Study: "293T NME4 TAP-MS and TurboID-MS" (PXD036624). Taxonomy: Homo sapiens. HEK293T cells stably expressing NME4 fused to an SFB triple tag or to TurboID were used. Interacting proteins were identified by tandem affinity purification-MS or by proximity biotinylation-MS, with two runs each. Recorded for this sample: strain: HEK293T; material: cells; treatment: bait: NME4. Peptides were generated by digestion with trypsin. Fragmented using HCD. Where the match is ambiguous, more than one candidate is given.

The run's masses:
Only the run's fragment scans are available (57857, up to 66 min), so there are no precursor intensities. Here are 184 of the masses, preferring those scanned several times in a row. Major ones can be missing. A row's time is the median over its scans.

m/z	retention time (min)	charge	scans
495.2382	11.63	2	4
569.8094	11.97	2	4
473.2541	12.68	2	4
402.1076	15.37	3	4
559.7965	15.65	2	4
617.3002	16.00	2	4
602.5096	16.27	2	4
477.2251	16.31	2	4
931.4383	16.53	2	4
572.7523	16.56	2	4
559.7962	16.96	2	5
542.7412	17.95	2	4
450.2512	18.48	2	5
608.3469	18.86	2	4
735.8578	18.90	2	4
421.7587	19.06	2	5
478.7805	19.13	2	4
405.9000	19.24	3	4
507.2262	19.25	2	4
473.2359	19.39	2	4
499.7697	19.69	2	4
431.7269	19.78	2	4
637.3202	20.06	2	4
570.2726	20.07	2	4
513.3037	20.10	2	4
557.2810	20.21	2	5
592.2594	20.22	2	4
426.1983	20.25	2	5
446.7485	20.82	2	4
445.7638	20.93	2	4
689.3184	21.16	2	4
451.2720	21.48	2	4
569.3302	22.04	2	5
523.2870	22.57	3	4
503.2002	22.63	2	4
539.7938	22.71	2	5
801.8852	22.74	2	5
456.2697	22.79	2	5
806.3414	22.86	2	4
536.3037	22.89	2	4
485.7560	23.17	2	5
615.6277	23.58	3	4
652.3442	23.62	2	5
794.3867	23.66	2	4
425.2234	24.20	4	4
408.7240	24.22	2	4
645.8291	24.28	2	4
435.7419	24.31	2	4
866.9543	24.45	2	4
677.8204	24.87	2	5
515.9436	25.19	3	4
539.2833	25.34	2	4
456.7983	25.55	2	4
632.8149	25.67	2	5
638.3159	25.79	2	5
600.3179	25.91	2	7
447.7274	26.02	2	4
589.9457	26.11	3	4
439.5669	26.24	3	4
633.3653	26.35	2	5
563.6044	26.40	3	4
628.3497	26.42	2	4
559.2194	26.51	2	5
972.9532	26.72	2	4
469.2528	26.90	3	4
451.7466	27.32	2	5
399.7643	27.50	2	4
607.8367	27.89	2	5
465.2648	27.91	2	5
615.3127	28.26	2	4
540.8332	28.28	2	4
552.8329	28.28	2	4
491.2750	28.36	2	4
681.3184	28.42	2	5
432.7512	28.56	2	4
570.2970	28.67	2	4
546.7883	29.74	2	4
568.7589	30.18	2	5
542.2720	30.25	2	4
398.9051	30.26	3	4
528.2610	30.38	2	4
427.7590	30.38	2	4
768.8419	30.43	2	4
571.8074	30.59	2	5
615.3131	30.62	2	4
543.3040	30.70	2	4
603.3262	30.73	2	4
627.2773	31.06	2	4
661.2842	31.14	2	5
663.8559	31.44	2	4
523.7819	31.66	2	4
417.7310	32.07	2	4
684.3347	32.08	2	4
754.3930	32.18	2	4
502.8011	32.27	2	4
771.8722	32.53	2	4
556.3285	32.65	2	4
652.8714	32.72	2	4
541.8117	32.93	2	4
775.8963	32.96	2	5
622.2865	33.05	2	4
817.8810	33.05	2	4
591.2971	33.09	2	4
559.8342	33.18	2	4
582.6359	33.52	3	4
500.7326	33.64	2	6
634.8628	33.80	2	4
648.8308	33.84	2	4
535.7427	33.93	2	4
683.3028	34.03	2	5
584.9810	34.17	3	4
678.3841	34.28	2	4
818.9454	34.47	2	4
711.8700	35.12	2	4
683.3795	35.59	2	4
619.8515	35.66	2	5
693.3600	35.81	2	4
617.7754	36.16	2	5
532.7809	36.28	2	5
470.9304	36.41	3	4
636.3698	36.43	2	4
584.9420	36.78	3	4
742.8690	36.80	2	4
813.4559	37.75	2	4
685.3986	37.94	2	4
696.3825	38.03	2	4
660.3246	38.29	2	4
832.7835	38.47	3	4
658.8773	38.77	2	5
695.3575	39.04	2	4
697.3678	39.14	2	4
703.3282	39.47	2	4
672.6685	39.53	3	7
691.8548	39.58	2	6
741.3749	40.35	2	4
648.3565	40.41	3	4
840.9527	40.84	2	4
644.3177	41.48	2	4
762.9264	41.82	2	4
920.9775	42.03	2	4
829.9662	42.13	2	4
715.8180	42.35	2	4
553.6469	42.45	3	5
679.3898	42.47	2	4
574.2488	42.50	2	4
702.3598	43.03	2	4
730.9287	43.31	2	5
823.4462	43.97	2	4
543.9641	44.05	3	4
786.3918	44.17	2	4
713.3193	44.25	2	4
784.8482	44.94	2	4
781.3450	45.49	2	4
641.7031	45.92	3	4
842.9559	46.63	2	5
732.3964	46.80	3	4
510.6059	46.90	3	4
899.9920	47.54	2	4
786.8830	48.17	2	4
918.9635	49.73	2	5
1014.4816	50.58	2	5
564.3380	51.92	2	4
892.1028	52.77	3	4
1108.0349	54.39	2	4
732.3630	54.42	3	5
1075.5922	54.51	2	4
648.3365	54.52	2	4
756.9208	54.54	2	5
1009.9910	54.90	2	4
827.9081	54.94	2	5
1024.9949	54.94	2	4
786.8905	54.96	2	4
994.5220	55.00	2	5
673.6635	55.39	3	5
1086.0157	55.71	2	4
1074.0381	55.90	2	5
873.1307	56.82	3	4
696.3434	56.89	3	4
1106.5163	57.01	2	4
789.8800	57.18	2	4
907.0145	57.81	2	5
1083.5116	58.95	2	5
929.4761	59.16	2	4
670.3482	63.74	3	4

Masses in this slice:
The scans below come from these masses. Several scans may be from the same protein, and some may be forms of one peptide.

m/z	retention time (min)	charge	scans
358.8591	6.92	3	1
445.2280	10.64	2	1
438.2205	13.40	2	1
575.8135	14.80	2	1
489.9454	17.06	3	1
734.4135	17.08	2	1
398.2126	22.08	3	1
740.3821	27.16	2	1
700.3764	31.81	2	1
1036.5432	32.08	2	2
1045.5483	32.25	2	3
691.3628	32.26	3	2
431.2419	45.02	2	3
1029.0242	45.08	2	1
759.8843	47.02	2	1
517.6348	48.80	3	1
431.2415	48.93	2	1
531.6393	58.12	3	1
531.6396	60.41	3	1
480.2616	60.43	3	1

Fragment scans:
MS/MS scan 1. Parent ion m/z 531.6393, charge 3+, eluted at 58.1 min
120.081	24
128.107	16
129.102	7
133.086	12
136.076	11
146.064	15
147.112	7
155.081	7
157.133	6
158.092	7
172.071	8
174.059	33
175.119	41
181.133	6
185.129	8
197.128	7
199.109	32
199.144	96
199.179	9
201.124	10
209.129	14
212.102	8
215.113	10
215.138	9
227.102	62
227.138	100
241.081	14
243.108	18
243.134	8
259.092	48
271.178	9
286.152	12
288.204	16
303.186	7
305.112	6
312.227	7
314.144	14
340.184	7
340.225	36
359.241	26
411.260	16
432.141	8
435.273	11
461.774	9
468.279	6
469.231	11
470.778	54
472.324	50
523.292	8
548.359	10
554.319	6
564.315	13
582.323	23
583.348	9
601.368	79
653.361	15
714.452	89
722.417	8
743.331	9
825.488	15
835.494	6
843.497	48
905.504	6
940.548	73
Marked peaks: 157.13 internal IA-CO, 158.09 y1-NH3+, 172.07 internal GGG, 175.12 y1+, 185.13 internal IA, 199.11 internal PE-CO, 199.14 a2+, 209.13 b2-H2O+, 215.14 internal EI-CO, 227.10 internal PE, 227.14 b2+, 243.11 internal AGGG, 243.13 internal EI, 271.18 y2-NH3+, 288.20 y2+, 312.23 a3+, 340.18 internal PEI, 340.23 b3+, 359.24 y3+, 411.26 b4+, 461.77 y8-H2O++, 468.28 b5+, 469.23 internal PEIE, 470.78 y8++, 472.32 y4+, 564.32 b7-H2O+, 582.32 b7+, 601.37 y5+, 653.36 b8+, 714.45 y6+, 825.49 y7-H2O+, 843.50 y7+, 940.55 y8+
Top candidate: [Acetyl]-ALIAGGGAPEIELALR, probability 0.85
Protein: T-complex protein 1 subunit delta (CCT4, P50991)

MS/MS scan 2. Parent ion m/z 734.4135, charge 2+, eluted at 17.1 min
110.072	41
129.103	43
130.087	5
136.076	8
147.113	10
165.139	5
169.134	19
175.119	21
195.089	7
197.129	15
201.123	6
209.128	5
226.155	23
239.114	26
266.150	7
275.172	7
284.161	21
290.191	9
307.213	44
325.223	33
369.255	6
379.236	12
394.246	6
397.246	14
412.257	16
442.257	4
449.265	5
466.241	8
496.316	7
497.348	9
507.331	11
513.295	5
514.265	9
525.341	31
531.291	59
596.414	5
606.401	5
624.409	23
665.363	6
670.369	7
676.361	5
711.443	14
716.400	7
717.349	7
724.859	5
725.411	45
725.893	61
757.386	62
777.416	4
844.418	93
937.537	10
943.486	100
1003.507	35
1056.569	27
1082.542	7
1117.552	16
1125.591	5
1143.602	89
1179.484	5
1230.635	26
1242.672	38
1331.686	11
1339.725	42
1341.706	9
Marked peaks: 169.13 internal PV-CO, 175.12 y1+, 197.13 internal PV, 201.12 internal SI, 209.13 b2-NH3+, 226.16 b2+, 266.15 internal PVS-H2O, 284.16 internal PVS, 307.21 b3-H2O+, 325.22 b3+, 394.25 b4-H2O+, 397.25 internal PVSI, 412.26 b4+, 496.32 internal PVSIV, 497.35 a5+, 507.33 b5-H2O+, 514.27 y5-NH3+, 525.34 b5+, 531.29 y5+, 596.41 a6+, 606.40 b6-H2O+, 624.41 b6+, 670.37 y13++, 711.44 b7+, 725.41 precursor-H2O++, 757.39 y7+, 844.42 y8+, 937.54 b9+, 943.49 y9+, 1056.57 y10+, 1125.59 y11-H2O+, 1143.60 y11+, 1242.67 y12+, 1339.73 y13+
Top candidate: KPVSIVSPEPGTTR, probability 0.99
Protein: 5-taurinomethyluridine-[tRNA] synthase subunit GTPB3, mitochondrial (GTPBP3, Q969Y2)

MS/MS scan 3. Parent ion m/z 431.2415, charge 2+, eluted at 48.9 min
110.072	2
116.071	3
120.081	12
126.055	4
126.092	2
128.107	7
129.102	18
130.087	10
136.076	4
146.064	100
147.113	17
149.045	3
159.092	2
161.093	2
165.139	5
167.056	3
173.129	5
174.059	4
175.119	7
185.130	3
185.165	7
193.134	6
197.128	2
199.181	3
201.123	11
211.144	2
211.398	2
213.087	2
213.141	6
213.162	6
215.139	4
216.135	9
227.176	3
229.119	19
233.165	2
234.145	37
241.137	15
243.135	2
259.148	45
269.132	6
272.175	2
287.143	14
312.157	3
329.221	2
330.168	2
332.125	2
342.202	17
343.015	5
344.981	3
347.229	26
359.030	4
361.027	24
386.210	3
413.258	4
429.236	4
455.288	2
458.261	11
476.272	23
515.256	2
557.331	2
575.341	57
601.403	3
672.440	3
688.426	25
Marked peaks: 129.10 y1-H2O+, 130.09 y1-NH3+, 146.06 a1+, 147.11 y1+, 173.13 internal LS-CO, 174.06 b1+, 185.17 internal LV-CO, 201.12 internal LS, 213.16 internal LV, 215.14 internal EL-CO, 216.14 y2-H2O+, 229.12 internal VE, 234.15 y2+, 243.14 internal EL, 259.15 a2+, 269.13 b2-H2O+, 287.14 b2+, 312.16 internal ELS-H2O, 329.22 y3-H2O+, 330.17 internal ELS, 342.20 internal LVE, 347.23 y3+, 386.21 b3+, 429.24 internal VELS, 455.29 internal LVEL, 458.26 y4-H2O+, 476.27 y4+, 515.26 b4+, 557.33 y5-H2O+, 575.34 y5+, 688.43 y6+
Top candidate: [Acetyl]-MLVELSK, probability 0.80
Protein: T-complex protein 1 subunit delta (CCT4, P50991), if the peptide is right

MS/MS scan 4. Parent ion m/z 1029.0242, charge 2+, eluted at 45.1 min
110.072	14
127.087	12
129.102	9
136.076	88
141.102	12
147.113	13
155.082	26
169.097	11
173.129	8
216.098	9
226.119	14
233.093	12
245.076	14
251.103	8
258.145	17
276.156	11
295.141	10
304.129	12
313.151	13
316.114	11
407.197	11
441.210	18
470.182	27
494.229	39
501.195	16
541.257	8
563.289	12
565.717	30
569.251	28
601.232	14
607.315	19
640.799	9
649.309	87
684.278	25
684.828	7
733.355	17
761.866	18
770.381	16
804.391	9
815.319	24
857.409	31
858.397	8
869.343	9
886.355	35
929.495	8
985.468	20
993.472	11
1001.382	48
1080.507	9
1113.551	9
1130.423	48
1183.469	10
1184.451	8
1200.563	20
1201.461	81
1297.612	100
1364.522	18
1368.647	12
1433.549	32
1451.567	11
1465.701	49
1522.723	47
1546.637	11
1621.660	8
Marked peaks: nothing assigned
Top candidate: unknown

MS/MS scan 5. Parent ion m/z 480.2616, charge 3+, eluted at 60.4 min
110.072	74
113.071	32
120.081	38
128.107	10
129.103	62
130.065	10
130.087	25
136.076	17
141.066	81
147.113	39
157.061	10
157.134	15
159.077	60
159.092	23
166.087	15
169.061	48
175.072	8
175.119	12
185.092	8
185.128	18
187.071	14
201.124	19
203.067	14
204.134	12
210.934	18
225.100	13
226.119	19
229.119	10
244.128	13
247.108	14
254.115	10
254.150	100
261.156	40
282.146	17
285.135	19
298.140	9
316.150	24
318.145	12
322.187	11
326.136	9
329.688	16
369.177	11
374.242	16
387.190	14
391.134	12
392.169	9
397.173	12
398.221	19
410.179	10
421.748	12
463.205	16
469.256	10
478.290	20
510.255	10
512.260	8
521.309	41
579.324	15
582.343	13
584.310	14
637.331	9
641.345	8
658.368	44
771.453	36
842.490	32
Marked peaks: 110.07 Imm-H, 120.08 Imm-F, 129.10 y1-H2O+, 130.09 y1-NH3+, 141.07 a2+, 147.11 y1+, 157.13 internal AL-CO, 169.06 b2+, 175.07 internal SD-CO, 185.13 internal AL, 201.12 internal LS, 203.07 internal SD, 229.12 internal DL, 244.13 y2-NH3+, 254.15 a3+, 261.16 y2+, 282.15 b3+, 285.14 internal HF, 298.14 internal LSD-H2O, 316.15 internal LSD, 322.19 internal ALH, 329.69 y5++, 369.18 b4+, 374.24 y3+, 387.19 internal ALSD, 398.22 internal LHF, 421.75 y7++, 469.26 internal ALHF, 478.29 y8++, 512.26 internal HFLN, 521.31 y4+, 579.32 y10++, 641.35 y5-NH3+, 658.37 y5+, 771.45 y6+, 842.49 y7+
Top candidate: D[Dehydrated]ALSDLALHFLNK, probability 0.85
Protein: T-complex protein 1 subunit delta (CCT4, P50991)

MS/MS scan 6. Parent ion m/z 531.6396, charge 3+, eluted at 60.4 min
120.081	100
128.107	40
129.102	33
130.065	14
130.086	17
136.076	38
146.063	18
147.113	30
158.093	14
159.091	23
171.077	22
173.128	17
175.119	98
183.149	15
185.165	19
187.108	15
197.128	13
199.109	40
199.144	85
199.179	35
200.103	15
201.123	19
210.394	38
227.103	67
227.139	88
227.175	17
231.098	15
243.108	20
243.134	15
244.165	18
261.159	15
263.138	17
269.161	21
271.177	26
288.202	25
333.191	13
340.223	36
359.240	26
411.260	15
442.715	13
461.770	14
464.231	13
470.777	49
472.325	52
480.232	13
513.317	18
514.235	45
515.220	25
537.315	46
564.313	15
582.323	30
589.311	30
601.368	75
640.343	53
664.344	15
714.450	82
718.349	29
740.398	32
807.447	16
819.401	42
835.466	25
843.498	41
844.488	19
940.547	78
Same precursor as scan 1, but 2 min later. The peaks in common include scan 1's y2+, y3+, y4+, y5+, y6+, y7+, y8+ and y8++.
Marked peaks: 158.09 y1-NH3+, 175.12 y1+, 199.11 internal PE-CO, 199.14 a2+, 199.18 internal LI-CO, 227.10 internal PE, 227.14 b2+, 227.18 internal LI, 243.11 internal AGGG, 243.13 internal EI, 271.18 y2-NH3+, 288.20 y2+, 340.22 b3+, 359.24 y3+, 411.26 b4+, 461.77 y8-H2O++, 470.78 y8++, 472.33 y4+, 564.31 b7-H2O+, 582.32 b7+, 601.37 y5+, 714.45 y6+, 843.50 y7+, 940.55 y8+
Top candidate: [Acetyl]-ALIAGGGAPEIELALR, probability 0.85
Protein: T-complex protein 1 subunit delta (CCT4, P50991)

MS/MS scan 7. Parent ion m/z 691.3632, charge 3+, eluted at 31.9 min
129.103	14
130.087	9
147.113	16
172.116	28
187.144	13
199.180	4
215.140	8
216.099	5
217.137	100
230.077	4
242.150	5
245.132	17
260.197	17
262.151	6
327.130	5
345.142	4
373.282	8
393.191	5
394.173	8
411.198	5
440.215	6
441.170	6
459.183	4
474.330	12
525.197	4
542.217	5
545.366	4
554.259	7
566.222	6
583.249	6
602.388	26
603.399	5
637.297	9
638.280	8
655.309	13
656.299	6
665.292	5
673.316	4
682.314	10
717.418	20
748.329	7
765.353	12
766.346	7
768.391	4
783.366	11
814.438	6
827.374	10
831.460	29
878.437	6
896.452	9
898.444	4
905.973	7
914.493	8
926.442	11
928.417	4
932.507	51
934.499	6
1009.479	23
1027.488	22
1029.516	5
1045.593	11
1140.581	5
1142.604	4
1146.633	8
Marked peaks: 129.10 y1-H2O+, 130.09 y1-NH3+, 147.11 y1+, 187.14 y3++, 215.14 internal TI, 216.10 internal TN, 217.14 a2+, 230.08 internal ND, 242.15 internal IQ, 245.13 b2+, 260.20 y2+, 345.14 internal DGAT, 373.28 y3+, 474.33 y4+, 545.37 y5+, 602.39 y6+, 717.42 y7+, 814.44 y8-NH3+, 827.37 b8+, 831.46 y8+, 898.44 a9+, 905.97 y18-NH3++, 926.44 b9+, 932.51 y9+, 1009.48 b10-H2O+, 1027.49 b10+, 1045.59 y10+, 1140.58 b11+, 1146.63 y11+
Top candidate: MIQDGKGD[Dehydrated]VTITNDGATILK, probability 0.45; else MIQD[Dehydrated]GKGDVTITNDGATILK, probability 0.40
Protein: T-complex protein 1 subunit delta (CCT4, P50991)

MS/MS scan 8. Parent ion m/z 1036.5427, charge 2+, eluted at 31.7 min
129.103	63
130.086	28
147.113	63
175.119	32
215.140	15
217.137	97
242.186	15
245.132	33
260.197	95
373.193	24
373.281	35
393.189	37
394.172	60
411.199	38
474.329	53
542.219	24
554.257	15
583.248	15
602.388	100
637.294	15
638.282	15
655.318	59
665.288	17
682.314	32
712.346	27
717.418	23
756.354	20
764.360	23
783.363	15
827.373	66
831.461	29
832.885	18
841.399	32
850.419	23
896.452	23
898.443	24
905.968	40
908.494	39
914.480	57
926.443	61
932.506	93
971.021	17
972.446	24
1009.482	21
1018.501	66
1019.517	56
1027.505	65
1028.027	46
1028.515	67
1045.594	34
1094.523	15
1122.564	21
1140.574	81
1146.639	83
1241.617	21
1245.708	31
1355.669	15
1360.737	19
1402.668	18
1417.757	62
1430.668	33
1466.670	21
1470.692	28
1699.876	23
Marked peaks: 129.10 y1-H2O+, 130.09 y1-NH3+, 147.11 y1+, 215.14 internal TI, 217.14 a2+, 242.19 y2-H2O+, 245.13 b2+, 260.20 y2+, 373.19 b3+, 373.28 y3+, 411.20 internal QD[Dehydrated]GK, 474.33 y4+, 602.39 y6+, 712.35 b7+, 717.42 y7+, 764.36 b15++, 827.37 b8+, 831.46 y8+, 841.40 b17-H2O++, 898.44 a9+, 905.97 y18-NH3++, 914.48 y18++, 926.44 b9+, 932.51 y9+, 971.02 y19++, 1009.48 b10-H2O+, 1028.03 precursor-NH3++, 1045.59 y10+, 1122.56 b11-H2O+, 1140.57 b11+, 1146.64 y11+, 1241.62 b12+, 1245.71 y12+, 1355.67 b13+, 1360.74 y13+, 1417.76 y14+, 1470.69 b14+, 1699.88 y17+
Top candidate: MIQD[Dehydrated]GKGDVTITNDGATILK, probability 0.90
Protein: T-complex protein 1 subunit delta (CCT4, P50991)

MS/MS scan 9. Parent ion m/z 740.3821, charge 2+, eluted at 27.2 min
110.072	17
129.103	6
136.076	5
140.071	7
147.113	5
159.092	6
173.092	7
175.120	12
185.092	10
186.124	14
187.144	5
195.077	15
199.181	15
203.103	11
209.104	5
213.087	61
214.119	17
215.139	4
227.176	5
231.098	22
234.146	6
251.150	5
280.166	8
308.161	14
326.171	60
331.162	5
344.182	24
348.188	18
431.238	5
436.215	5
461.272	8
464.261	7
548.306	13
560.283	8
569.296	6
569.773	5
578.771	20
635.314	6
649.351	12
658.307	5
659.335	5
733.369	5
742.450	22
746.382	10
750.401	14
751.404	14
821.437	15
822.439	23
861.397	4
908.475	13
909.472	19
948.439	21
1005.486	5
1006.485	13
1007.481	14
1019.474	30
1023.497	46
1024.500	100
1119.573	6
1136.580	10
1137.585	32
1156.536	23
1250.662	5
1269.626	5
Marked peaks: 129.10 y1-H2O+, 147.11 y1+, 173.09 internal AT, 187.14 internal TL-CO, 199.18 internal LL-CO, 203.10 a2+, 213.09 b2-H2O+, 215.14 internal TL, 227.18 internal LL, 231.10 b2+, 234.15 y2+, 326.17 b3-H2O+, 331.16 y3-NH3+, 344.18 b3+, 348.19 y3+, 461.27 y4+, 548.31 y5+, 560.28 y11-NH3++, 649.35 y6+, 733.37 y7-NH3+, 750.40 y7+, 821.44 y8+, 908.48 y9+, 1005.49 y10-H2O+, 1023.50 y10+, 1136.58 y11+
Top candidate: ETLLN[Deamidated]SATTSLNSK, probability 0.99
Protein: T-complex protein 1 subunit delta (CCT4, P50991)

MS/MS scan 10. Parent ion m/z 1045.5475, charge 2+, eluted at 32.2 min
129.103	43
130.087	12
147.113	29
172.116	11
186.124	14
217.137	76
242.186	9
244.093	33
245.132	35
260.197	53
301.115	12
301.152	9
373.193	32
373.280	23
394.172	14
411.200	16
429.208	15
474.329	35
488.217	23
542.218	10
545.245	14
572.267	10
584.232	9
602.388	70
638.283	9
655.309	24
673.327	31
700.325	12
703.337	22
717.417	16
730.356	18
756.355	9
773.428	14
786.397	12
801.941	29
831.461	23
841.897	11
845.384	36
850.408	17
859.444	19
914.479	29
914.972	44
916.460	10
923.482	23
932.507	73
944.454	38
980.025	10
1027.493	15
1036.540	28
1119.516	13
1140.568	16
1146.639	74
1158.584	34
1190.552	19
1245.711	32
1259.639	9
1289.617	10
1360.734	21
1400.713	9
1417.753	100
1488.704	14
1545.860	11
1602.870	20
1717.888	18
Compared with scan 8, this peptide measures about 18.01 Da heavier. Recurring here: that scan's y6+, y7+, y8+, y9+, y11+, y12+, y13+ and y14+. Moved by the same mass: scan 8's b7+ to 730.36, b8+ to 845.38, b9+ to 944.45, b11+ to 1158.58, b12+ to 1259.64.
Marked peaks: 129.10 y1-H2O+, 130.09 y1-NH3+, 147.11 y1+, 186.12 internal GK, 217.14 a2+, 242.19 y2-H2O+, 244.09 internal QD, 245.13 b2+, 260.20 y2+, 301.12 internal QDG, 301.15 internal DGK, 373.19 b3+, 373.28 y3+, 429.21 internal QDGK, 474.33 y4+, 488.22 b4+, 545.25 b5+, 602.39 y6+, 717.42 y7+, 730.36 b7+, 773.43 y15++, 801.94 y16++, 831.46 y8+, 845.38 b8+, 850.41 b17-H2O++, 914.97 y18-NH3++, 916.46 a9+, 923.48 y18++, 932.51 y9+, 944.45 b9+, 980.03 y19++, 1027.49 b10-H2O+, 1036.54 precursor-H2O++, 1140.57 b11-H2O+, 1146.64 y11+, 1158.58 b11+, 1245.71 y12+, 1259.64 b12+, 1360.73 y13+, 1417.75 y14+, 1488.70 b14+, 1545.86 y15+, 1602.87 y16+, 1717.89 y17+
Top candidate: MIQDGKGDVTITNDGATILK, probability 0.99
Protein: T-complex protein 1 subunit delta (CCT4, P50991)

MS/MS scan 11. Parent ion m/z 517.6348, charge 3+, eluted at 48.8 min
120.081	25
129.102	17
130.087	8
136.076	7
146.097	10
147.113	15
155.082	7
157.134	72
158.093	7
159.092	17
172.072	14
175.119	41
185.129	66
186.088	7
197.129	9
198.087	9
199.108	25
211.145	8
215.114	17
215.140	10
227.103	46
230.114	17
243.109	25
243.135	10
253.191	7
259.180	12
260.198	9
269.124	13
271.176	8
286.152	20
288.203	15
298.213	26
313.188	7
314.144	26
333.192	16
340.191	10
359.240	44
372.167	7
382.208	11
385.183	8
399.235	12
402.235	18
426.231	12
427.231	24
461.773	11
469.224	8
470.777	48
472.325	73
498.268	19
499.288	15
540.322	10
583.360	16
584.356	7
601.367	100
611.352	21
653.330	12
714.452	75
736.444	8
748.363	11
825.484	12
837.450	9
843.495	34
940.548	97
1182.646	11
Relative to scan 1, this peptide measures about 42.01 Da lighter. Recurring here: scan 1's y2+, y3+, y4+, y5+, y6+, y7+, y8+ and y8++. Moved by the same mass: scan 1's b2+ to 185.13, b3+ to 298.21, b8+ to 611.35.
Marked peaks: 157.13 a2+, 158.09 y1-NH3+, 172.07 internal GGG, 175.12 y1+, 185.13 b2+, 186.09 internal AGG, 199.11 internal PE-CO, 215.14 internal EI-CO, 227.10 internal PE, 243.11 internal AGGG, 243.14 internal EI, 271.18 y2-NH3+, 288.20 y2+, 298.21 b3+, 359.24 y3+, 461.77 y8-H2O++, 470.78 y8++, 472.33 y4+, 583.36 y5-H2O+, 601.37 y5+, 611.35 b8+, 714.45 y6+, 825.48 y7-H2O+, 837.45 b10+, 843.50 y7+, 940.55 y8+, 1182.65 y12+
Top candidate: ALIAGGGAPEIELALR, probability 0.99
Protein: T-complex protein 1 subunit delta (CCT4, P50991)

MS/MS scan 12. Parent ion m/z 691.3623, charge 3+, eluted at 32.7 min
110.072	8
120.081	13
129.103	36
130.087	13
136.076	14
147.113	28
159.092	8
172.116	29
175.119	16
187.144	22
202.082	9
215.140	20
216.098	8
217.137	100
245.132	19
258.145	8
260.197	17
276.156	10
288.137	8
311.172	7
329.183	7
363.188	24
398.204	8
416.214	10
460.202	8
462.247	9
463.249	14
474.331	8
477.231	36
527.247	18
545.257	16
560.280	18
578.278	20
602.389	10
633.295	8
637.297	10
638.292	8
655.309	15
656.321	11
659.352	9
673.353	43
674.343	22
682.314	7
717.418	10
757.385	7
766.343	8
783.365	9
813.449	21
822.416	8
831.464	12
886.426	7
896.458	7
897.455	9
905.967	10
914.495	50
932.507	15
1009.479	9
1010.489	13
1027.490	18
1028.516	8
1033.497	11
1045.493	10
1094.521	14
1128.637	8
Marked peaks: 129.10 y1-H2O+, 130.09 y1-NH3+, 147.11 y1+, 187.14 y3++, 217.14 a2+, 245.13 b2+, 260.20 y2+, 311.17 internal ITN-H2O, 329.18 internal ITN, 474.33 y4+, 602.39 y6+, 717.42 y7+, 813.45 y8-H2O+, 831.46 y8+, 905.97 y18-NH3++, 914.50 y9-H2O+, 932.51 y9+, 1009.48 b10-H2O+, 1027.49 b10+, 1128.64 y11+
Top candidate: MIQDGKGDVT[Dehydrated]ITNDGATILK, probability 0.25; else MIQDGKGDVTIT[Dehydrated]NDGATILK, probability 0.20; else MIQD[Dehydrated]GKGDVTITNDGATILK, probability 0.20; else MIQDGKGD[Dehydrated]VTITNDGATILK, probability 0.15
Protein: T-complex protein 1 subunit delta (CCT4, P50991)

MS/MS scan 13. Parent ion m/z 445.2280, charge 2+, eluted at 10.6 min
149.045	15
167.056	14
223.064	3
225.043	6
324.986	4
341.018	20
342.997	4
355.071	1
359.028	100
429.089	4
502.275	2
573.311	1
Marked peaks: 502.28 y6+, 573.31 y7+
Top candidate: SGATAGAAGGR[Methyl], probability 0.35
Protein: T-complex protein 1 subunit delta (CCT4, P50991), if the peptide is right

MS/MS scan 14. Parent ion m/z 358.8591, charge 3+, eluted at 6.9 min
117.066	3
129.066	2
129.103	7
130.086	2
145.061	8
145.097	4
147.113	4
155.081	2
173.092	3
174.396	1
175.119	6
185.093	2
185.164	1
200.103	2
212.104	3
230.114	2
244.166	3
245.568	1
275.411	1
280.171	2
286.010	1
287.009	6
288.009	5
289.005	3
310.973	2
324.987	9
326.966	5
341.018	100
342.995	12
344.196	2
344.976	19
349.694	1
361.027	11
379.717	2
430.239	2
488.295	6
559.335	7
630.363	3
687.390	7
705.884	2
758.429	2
Marked peaks: 117.07 a2+, 129.10 y1-H2O+, 130.09 y1-NH3+, 145.06 b2+, 147.11 y1+, 280.17 y6++, 344.20 y8++, 379.72 y9++, 430.24 y10++, 488.30 y5+, 559.34 y6+, 630.36 y7+, 687.39 y8+, 758.43 y9+
Top candidate: SGATAGAAGGR[Methyl]GK, probability 0.85
Protein: T-complex protein 1 subunit delta (CCT4, P50991)

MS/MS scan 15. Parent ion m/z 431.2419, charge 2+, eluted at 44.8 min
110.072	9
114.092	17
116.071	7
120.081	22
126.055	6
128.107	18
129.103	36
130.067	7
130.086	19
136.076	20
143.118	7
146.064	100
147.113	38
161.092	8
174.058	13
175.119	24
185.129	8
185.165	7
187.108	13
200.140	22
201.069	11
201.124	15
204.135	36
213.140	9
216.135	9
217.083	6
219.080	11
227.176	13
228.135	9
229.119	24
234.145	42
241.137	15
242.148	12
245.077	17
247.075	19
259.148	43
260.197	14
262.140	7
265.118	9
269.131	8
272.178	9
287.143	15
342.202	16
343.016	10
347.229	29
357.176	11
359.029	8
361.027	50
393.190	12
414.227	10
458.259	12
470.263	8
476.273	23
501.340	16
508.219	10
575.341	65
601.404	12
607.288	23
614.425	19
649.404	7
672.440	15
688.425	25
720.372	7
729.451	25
Marked peaks: 129.10 y1-H2O+, 130.09 y1-NH3+, 146.06 a1+, 147.11 y1+, 174.06 b1+, 216.14 y2-H2O+, 234.15 y2+, 259.15 a2+, 269.13 b2-H2O+, 287.14 b2+, 342.20 internal LVE, 347.23 y3+, 458.26 y4-H2O+, 476.27 y4+, 575.34 y5+, 688.43 y6+
Top candidate: [Acetyl]-MLVELSK, probability 0.90
Protein: T-complex protein 1 subunit delta (CCT4, P50991)

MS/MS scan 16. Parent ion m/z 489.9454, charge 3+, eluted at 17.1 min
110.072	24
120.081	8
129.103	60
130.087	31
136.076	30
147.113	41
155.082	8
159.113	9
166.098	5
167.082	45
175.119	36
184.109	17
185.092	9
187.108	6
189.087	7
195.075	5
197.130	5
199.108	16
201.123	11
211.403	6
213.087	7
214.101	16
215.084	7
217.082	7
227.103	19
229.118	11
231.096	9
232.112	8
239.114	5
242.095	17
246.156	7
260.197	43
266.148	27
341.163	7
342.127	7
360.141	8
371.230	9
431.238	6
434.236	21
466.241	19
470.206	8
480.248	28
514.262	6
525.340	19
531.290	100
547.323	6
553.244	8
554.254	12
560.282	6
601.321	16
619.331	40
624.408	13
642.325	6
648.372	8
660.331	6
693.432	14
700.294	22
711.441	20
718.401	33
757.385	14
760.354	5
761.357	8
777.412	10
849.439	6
The same neutral mass as scan 2, in a different charge state and at about the same time. Shared peaks include scan 2's b5+, b6+, b7+, y1+, y5+ and y7+.
Marked peaks: 175.12 y1+, 266.15 y5++, 434.24 y4+, 514.26 y5-NH3+, 525.34 b5+, 531.29 y5+, 624.41 b6+, 642.33 y6-H2O+, 660.33 y6+, 693.43 b7-H2O+, 711.44 b7+, 757.39 y7+
Top candidate: KPVSIVSPEPGTTR, probability 0.99
Protein: 5-taurinomethyluridine-[tRNA] synthase subunit GTPB3, mitochondrial (GTPBP3, Q969Y2)

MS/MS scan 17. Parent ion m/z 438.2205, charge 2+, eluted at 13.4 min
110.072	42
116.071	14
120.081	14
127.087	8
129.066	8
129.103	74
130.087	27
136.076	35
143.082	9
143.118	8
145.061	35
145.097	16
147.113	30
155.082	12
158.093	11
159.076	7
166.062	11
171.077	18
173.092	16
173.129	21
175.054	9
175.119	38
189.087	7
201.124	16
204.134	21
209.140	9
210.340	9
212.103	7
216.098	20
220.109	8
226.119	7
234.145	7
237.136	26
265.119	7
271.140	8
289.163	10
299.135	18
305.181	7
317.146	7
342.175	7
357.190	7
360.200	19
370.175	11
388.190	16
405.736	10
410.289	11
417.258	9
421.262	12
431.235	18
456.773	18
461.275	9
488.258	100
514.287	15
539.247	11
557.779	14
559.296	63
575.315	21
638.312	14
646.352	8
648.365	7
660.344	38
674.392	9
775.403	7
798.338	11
Against scan 14, this peptide measures about 199.13 Da lighter. The peaks in common include that scan's b2+. Shifted by that mass: that scan's y5+ to 289.16 (y3+ here), y6+ to 360.20 (y4+ here), y7+ to 431.24 (y5+ here), y8+ to 488.26 (y6+ here), y9+ to 559.30 (y7+ here).
Marked peaks: 145.06 b2+, 158.09 y1-NH3+, 175.12 y1+, 216.10 b3+, 271.14 internal AGAA, 289.16 y3+, 299.14 b4-H2O+, 317.15 b4+, 357.19 y9-H2O++, 360.20 y4+, 370.18 b5-H2O+, 431.24 y5+, 488.26 y6+, 559.30 y7+, 660.34 y8+
Top candidate: SGATAGAAGGR, probability 0.99
Protein: T-complex protein 1 subunit delta (CCT4, P50991)

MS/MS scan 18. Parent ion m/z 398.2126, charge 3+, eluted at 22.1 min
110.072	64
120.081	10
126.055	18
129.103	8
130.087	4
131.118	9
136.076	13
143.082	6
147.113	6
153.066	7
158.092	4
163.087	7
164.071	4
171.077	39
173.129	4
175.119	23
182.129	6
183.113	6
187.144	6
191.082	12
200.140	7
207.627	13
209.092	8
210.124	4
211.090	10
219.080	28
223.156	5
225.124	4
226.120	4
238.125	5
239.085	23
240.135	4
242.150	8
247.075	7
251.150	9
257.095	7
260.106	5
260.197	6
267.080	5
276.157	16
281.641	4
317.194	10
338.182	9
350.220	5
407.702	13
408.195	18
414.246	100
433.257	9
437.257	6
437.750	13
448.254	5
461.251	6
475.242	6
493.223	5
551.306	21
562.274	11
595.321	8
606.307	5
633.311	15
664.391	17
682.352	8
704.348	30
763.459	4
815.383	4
Marked peaks: 110.07 Imm-H, 143.08 a1+, 158.09 y1-NH3+, 171.08 b1+, 175.12 y1+, 207.63 y4++, 223.16 internal LH-CO, 240.14 internal PAA, 251.15 internal LH, 260.11 internal MQ, 276.16 y5++, 317.19 y3+, 350.22 internal VLH, 414.25 y4+, 437.75 y8-NH3++, 551.31 y5+, 664.39 y6+, 763.46 y7+
Top candidate: [Acetyl]-QMQVLHPAAR, probability 0.85
Protein: T-complex protein 1 subunit delta (CCT4, P50991)

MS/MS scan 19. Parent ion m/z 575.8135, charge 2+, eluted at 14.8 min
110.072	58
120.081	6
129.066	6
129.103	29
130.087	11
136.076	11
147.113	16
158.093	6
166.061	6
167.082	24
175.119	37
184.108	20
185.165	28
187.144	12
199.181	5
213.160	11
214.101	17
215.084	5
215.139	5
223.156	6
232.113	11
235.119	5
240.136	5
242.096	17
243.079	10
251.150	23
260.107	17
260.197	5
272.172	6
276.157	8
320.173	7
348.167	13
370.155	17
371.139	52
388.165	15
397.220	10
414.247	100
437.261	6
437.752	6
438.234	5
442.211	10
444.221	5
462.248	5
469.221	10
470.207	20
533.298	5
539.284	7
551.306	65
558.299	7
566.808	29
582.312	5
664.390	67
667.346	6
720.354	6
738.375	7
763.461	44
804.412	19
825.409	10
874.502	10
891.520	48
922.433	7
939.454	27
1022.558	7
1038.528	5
Compared with scan 18, this peptide measures about 42.00 Da lighter. Recurring here: that scan's y1+, y4+, y5+, y5++, y6+ and y7+.
Marked peaks: 110.07 Imm-H, 158.09 y1-NH3+, 175.12 y1+, 223.16 internal LH-CO, 232.11 a2+, 235.12 internal HP, 240.14 internal PAA, 242.10 b2-H2O+, 243.08 b2-NH3+, 251.15 internal LH, 260.11 b2+, 276.16 y5++, 370.16 b3-H2O+, 371.14 b3-NH3+, 388.17 b3+, 397.22 y4-NH3+, 414.25 y4+, 437.75 y8-NH3++, 469.22 b4-H2O+, 470.21 b4-NH3+, 551.31 y5+, 566.81 precursor-H2O++, 582.31 b5-H2O+, 664.39 y6+, 720.35 b6-NH3+, 763.46 y7+, 891.52 y8+, 1022.56 y9+
Top candidate: QMQVLHPAAR, probability 0.99
Protein: T-complex protein 1 subunit delta (CCT4, P50991)
Probable co-eluting peptide: IVNSAQTGSFK (2+), giving 147.11 y1+, 213.16 b2+, 438.23 y4+, 539.28 y5+, 667.35 y6+, 738.38 y7+, 825.41 y8+, 939.45 y9+, 1038.53 y10+

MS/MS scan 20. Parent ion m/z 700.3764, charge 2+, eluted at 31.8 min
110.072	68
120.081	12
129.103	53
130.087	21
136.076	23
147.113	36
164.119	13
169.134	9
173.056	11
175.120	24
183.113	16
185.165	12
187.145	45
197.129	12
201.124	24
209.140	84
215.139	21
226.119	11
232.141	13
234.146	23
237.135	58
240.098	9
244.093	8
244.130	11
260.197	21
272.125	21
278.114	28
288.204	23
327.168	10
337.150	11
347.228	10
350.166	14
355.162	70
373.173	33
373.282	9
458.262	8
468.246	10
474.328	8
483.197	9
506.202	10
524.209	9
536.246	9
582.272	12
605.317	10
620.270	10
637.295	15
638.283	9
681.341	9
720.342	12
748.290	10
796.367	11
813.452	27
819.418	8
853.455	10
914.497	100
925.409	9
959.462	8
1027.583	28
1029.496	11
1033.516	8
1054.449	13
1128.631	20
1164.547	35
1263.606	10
Relative to scan 8, this peptide measures about 672.33 Da lighter. Shared peaks include that scan's y1+, y2+, y3+ and y4+.
Marked peaks: 129.10 y1-H2O+, 130.09 y1-NH3+, 147.11 y1+, 173.06 b2+, 244.13 a3+, 260.20 y2+, 272.13 b3+, 355.16 b4-H2O+, 373.17 b4+, 373.28 y3+, 468.25 b5-H2O+, 474.33 y4+, 813.45 y8+, 914.50 y9+, 1027.58 y10+, 1128.63 y11+
Top candidate: GDVTITND[Dehydrated]GATILK, probability 0.80
Protein: T-complex protein 1 subunit delta (CCT4, P50991) (or a close relative), if the peptide is right

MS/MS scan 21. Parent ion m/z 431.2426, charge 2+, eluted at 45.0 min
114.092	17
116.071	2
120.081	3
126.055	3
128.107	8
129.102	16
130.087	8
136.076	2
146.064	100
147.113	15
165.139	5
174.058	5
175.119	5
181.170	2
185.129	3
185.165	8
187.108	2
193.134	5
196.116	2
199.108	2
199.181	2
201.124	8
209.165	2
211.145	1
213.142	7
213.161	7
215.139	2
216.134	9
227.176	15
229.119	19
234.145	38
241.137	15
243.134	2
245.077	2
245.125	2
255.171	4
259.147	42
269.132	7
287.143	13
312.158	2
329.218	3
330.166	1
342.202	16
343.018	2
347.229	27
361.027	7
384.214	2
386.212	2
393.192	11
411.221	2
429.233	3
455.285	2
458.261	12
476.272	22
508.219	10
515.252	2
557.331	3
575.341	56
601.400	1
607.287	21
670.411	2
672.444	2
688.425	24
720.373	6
The same precursor as scan 15 and at about the same time. A modification may sit on another residue here, which would move the fragments between the two sites. Shared peaks include that scan's b1+, b2+, y1+, y2+, y3+, y4+, y5+ and y6+.
Marked peaks: 129.10 y1-H2O+, 130.09 y1-NH3+, 146.06 a1+, 147.11 y1+, 174.06 b1+, 185.17 internal LV-CO, 201.12 internal LS, 213.16 internal LV, 215.14 internal EL-CO, 216.13 y2-H2O+, 229.12 internal VE, 234.15 y2+, 243.13 internal EL, 259.15 a2+, 269.13 b2-H2O+, 287.14 b2+, 312.16 internal ELS-H2O, 329.22 y3-H2O+, 330.17 internal ELS, 342.20 internal LVE, 347.23 y3+, 386.21 b3+, 429.23 internal VELS, 455.29 internal LVEL, 458.26 y4-H2O+, 476.27 y4+, 515.25 b4+, 557.33 y5-H2O+, 575.34 y5+, 670.41 y6-H2O+, 688.43 y6+
Top candidate: [Delta:H(2)C(2)]-M[Oxidation]LVELSK, probability 0.90
Protein: T-complex protein 1 subunit delta (CCT4, P50991)

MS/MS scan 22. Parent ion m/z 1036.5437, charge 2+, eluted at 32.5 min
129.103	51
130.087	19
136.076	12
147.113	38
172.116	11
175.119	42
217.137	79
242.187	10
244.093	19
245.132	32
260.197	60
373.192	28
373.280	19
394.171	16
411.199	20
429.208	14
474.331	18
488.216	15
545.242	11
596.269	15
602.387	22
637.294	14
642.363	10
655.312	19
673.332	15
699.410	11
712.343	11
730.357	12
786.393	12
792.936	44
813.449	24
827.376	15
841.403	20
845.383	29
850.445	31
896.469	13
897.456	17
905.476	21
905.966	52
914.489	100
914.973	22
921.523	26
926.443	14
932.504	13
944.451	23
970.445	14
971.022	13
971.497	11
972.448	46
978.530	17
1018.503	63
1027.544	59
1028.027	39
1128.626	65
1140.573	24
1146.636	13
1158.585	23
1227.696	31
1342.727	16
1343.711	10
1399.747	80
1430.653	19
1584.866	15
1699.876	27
The same precursor as scan 8. A modification may sit on another residue here, which would move the fragments between the two sites. Recurring here: scan 8's b3+, y1+, y2+, y3+, y4+, y6+, y17+ and y19++.
Marked peaks: 129.10 y1-H2O+, 130.09 y1-NH3+, 147.11 y1+, 217.14 a2+, 242.19 y2-H2O+, 244.09 internal QD, 245.13 b2+, 260.20 y2+, 373.19 b3+, 373.28 y3+, 429.21 internal QDGK, 474.33 y4+, 488.22 b4+, 545.24 b5+, 602.39 y6+, 673.33 b6+, 699.41 y7+, 712.34 b7-H2O+, 730.36 b7+, 792.94 y16++, 813.45 y8+, 827.38 b8-H2O+, 841.40 b17-H2O++, 845.38 b8+, 850.45 y17++, 897.46 y9-NH3+, 905.48 y18-H2O++, 905.97 y18-NH3++, 914.49 y9+, 926.44 b9-H2O+, 944.45 b9+, 971.02 y19++, 1027.54 precursor-H2O++, 1028.03 precursor-NH3++, 1128.63 y11+, 1140.57 b11-H2O+, 1158.59 b11+, 1227.70 y12+, 1342.73 y13+, 1399.75 y14+, 1584.87 y16+, 1699.88 y17+
Top candidate: MIQDGKGDVTITND[Dehydrated]GATILK, probability 0.90
Protein: T-complex protein 1 subunit delta (CCT4, P50991)

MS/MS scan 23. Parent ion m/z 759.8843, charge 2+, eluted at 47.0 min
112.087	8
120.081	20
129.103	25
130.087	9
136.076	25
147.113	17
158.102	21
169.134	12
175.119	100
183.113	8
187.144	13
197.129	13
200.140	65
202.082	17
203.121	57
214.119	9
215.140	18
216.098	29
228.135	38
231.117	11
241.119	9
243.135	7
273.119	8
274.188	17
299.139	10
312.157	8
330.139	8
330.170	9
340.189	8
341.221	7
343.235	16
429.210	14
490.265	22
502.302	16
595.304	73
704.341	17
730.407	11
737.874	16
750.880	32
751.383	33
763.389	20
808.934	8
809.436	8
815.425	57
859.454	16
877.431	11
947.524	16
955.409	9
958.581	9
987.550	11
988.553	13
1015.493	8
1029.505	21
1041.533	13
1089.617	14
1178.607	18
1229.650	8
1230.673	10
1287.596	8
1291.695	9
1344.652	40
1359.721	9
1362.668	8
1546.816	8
Marked peaks: 112.09 Imm-R-NH3, 175.12 y1+, 187.14 a2+, 197.13 b2-H2O+, 215.14 b2+, 243.14 internal EL, 273.12 y2-NH3+, 312.16 b3-H2O+, 330.17 b3+, 490.27 y4+, 595.30 y10++, 704.34 b6+, 750.88 precursor-H2O++, 751.38 precursor-H2O++ M+1, 815.43 y7+, 1029.51 b9+, 1041.53 y9-NH3+, 1287.60 y11-NH3+, 1344.65 b12+
Top candidate: LTDMSRPVELSDR, probability 0.80
Protein: T-complex protein 1 subunit delta (CCT4, P50991), if the peptide is right

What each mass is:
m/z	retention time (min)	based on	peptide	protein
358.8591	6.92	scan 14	SGATAGAAGGR[Methyl]GK	CCT4
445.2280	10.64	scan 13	SGATAGAAGGR[Methyl] (only a guess)	CCT4, if the peptide is right
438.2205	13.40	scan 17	SGATAGAAGGR	CCT4
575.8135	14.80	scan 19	QMQVLHPAAR	CCT4
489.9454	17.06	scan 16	KPVSIVSPEPGTTR	GTPBP3
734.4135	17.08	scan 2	KPVSIVSPEPGTTR	GTPBP3
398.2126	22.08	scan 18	[Acetyl]-QMQVLHPAAR	CCT4
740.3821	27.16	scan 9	ETLLN[Deamidated]SATTSLNSK	CCT4
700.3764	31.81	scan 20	GDVTITND[Dehydrated]GATILK (uncertain)	CCT4 (or a close relative), if the peptide is right
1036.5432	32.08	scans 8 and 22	MIQDGKGDVTITND[Dehydrated]GATILK	CCT4
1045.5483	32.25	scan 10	MIQDGKGDVTITNDGATILK	CCT4
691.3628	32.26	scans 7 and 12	MIQDGKGD[Dehydrated]VTITNDGATILK (site uncertain)	CCT4
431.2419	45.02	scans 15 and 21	[Delta:H(2)C(2)]-M[Oxidation]LVELSK	CCT4
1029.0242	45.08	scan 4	unlabelled	-
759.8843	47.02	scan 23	LTDMSRPVELSDR (uncertain)	CCT4, if the peptide is right
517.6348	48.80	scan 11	ALIAGGGAPEIELALR	CCT4
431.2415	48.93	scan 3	[Acetyl]-MLVELSK (uncertain)	CCT4, if the peptide is right
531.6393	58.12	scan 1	[Acetyl]-ALIAGGGAPEIELALR	CCT4
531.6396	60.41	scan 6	[Acetyl]-ALIAGGGAPEIELALR	CCT4
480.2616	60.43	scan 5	D[Dehydrated]ALSDLALHFLNK	CCT4

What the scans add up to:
- Scans 1, 5, 6, 7, 8, 9, 10, 11, 12, 14, 15, 17, 18, 19, 21 and 22: 8 peptides of T-complex protein 1 subunit delta (CCT4, P50991). These scans cover residues 9-21, 60-96, 161-174, 307-319 and 420-435 of its 539 residues. Scans 3, 13, 20 and 23 may belong here too.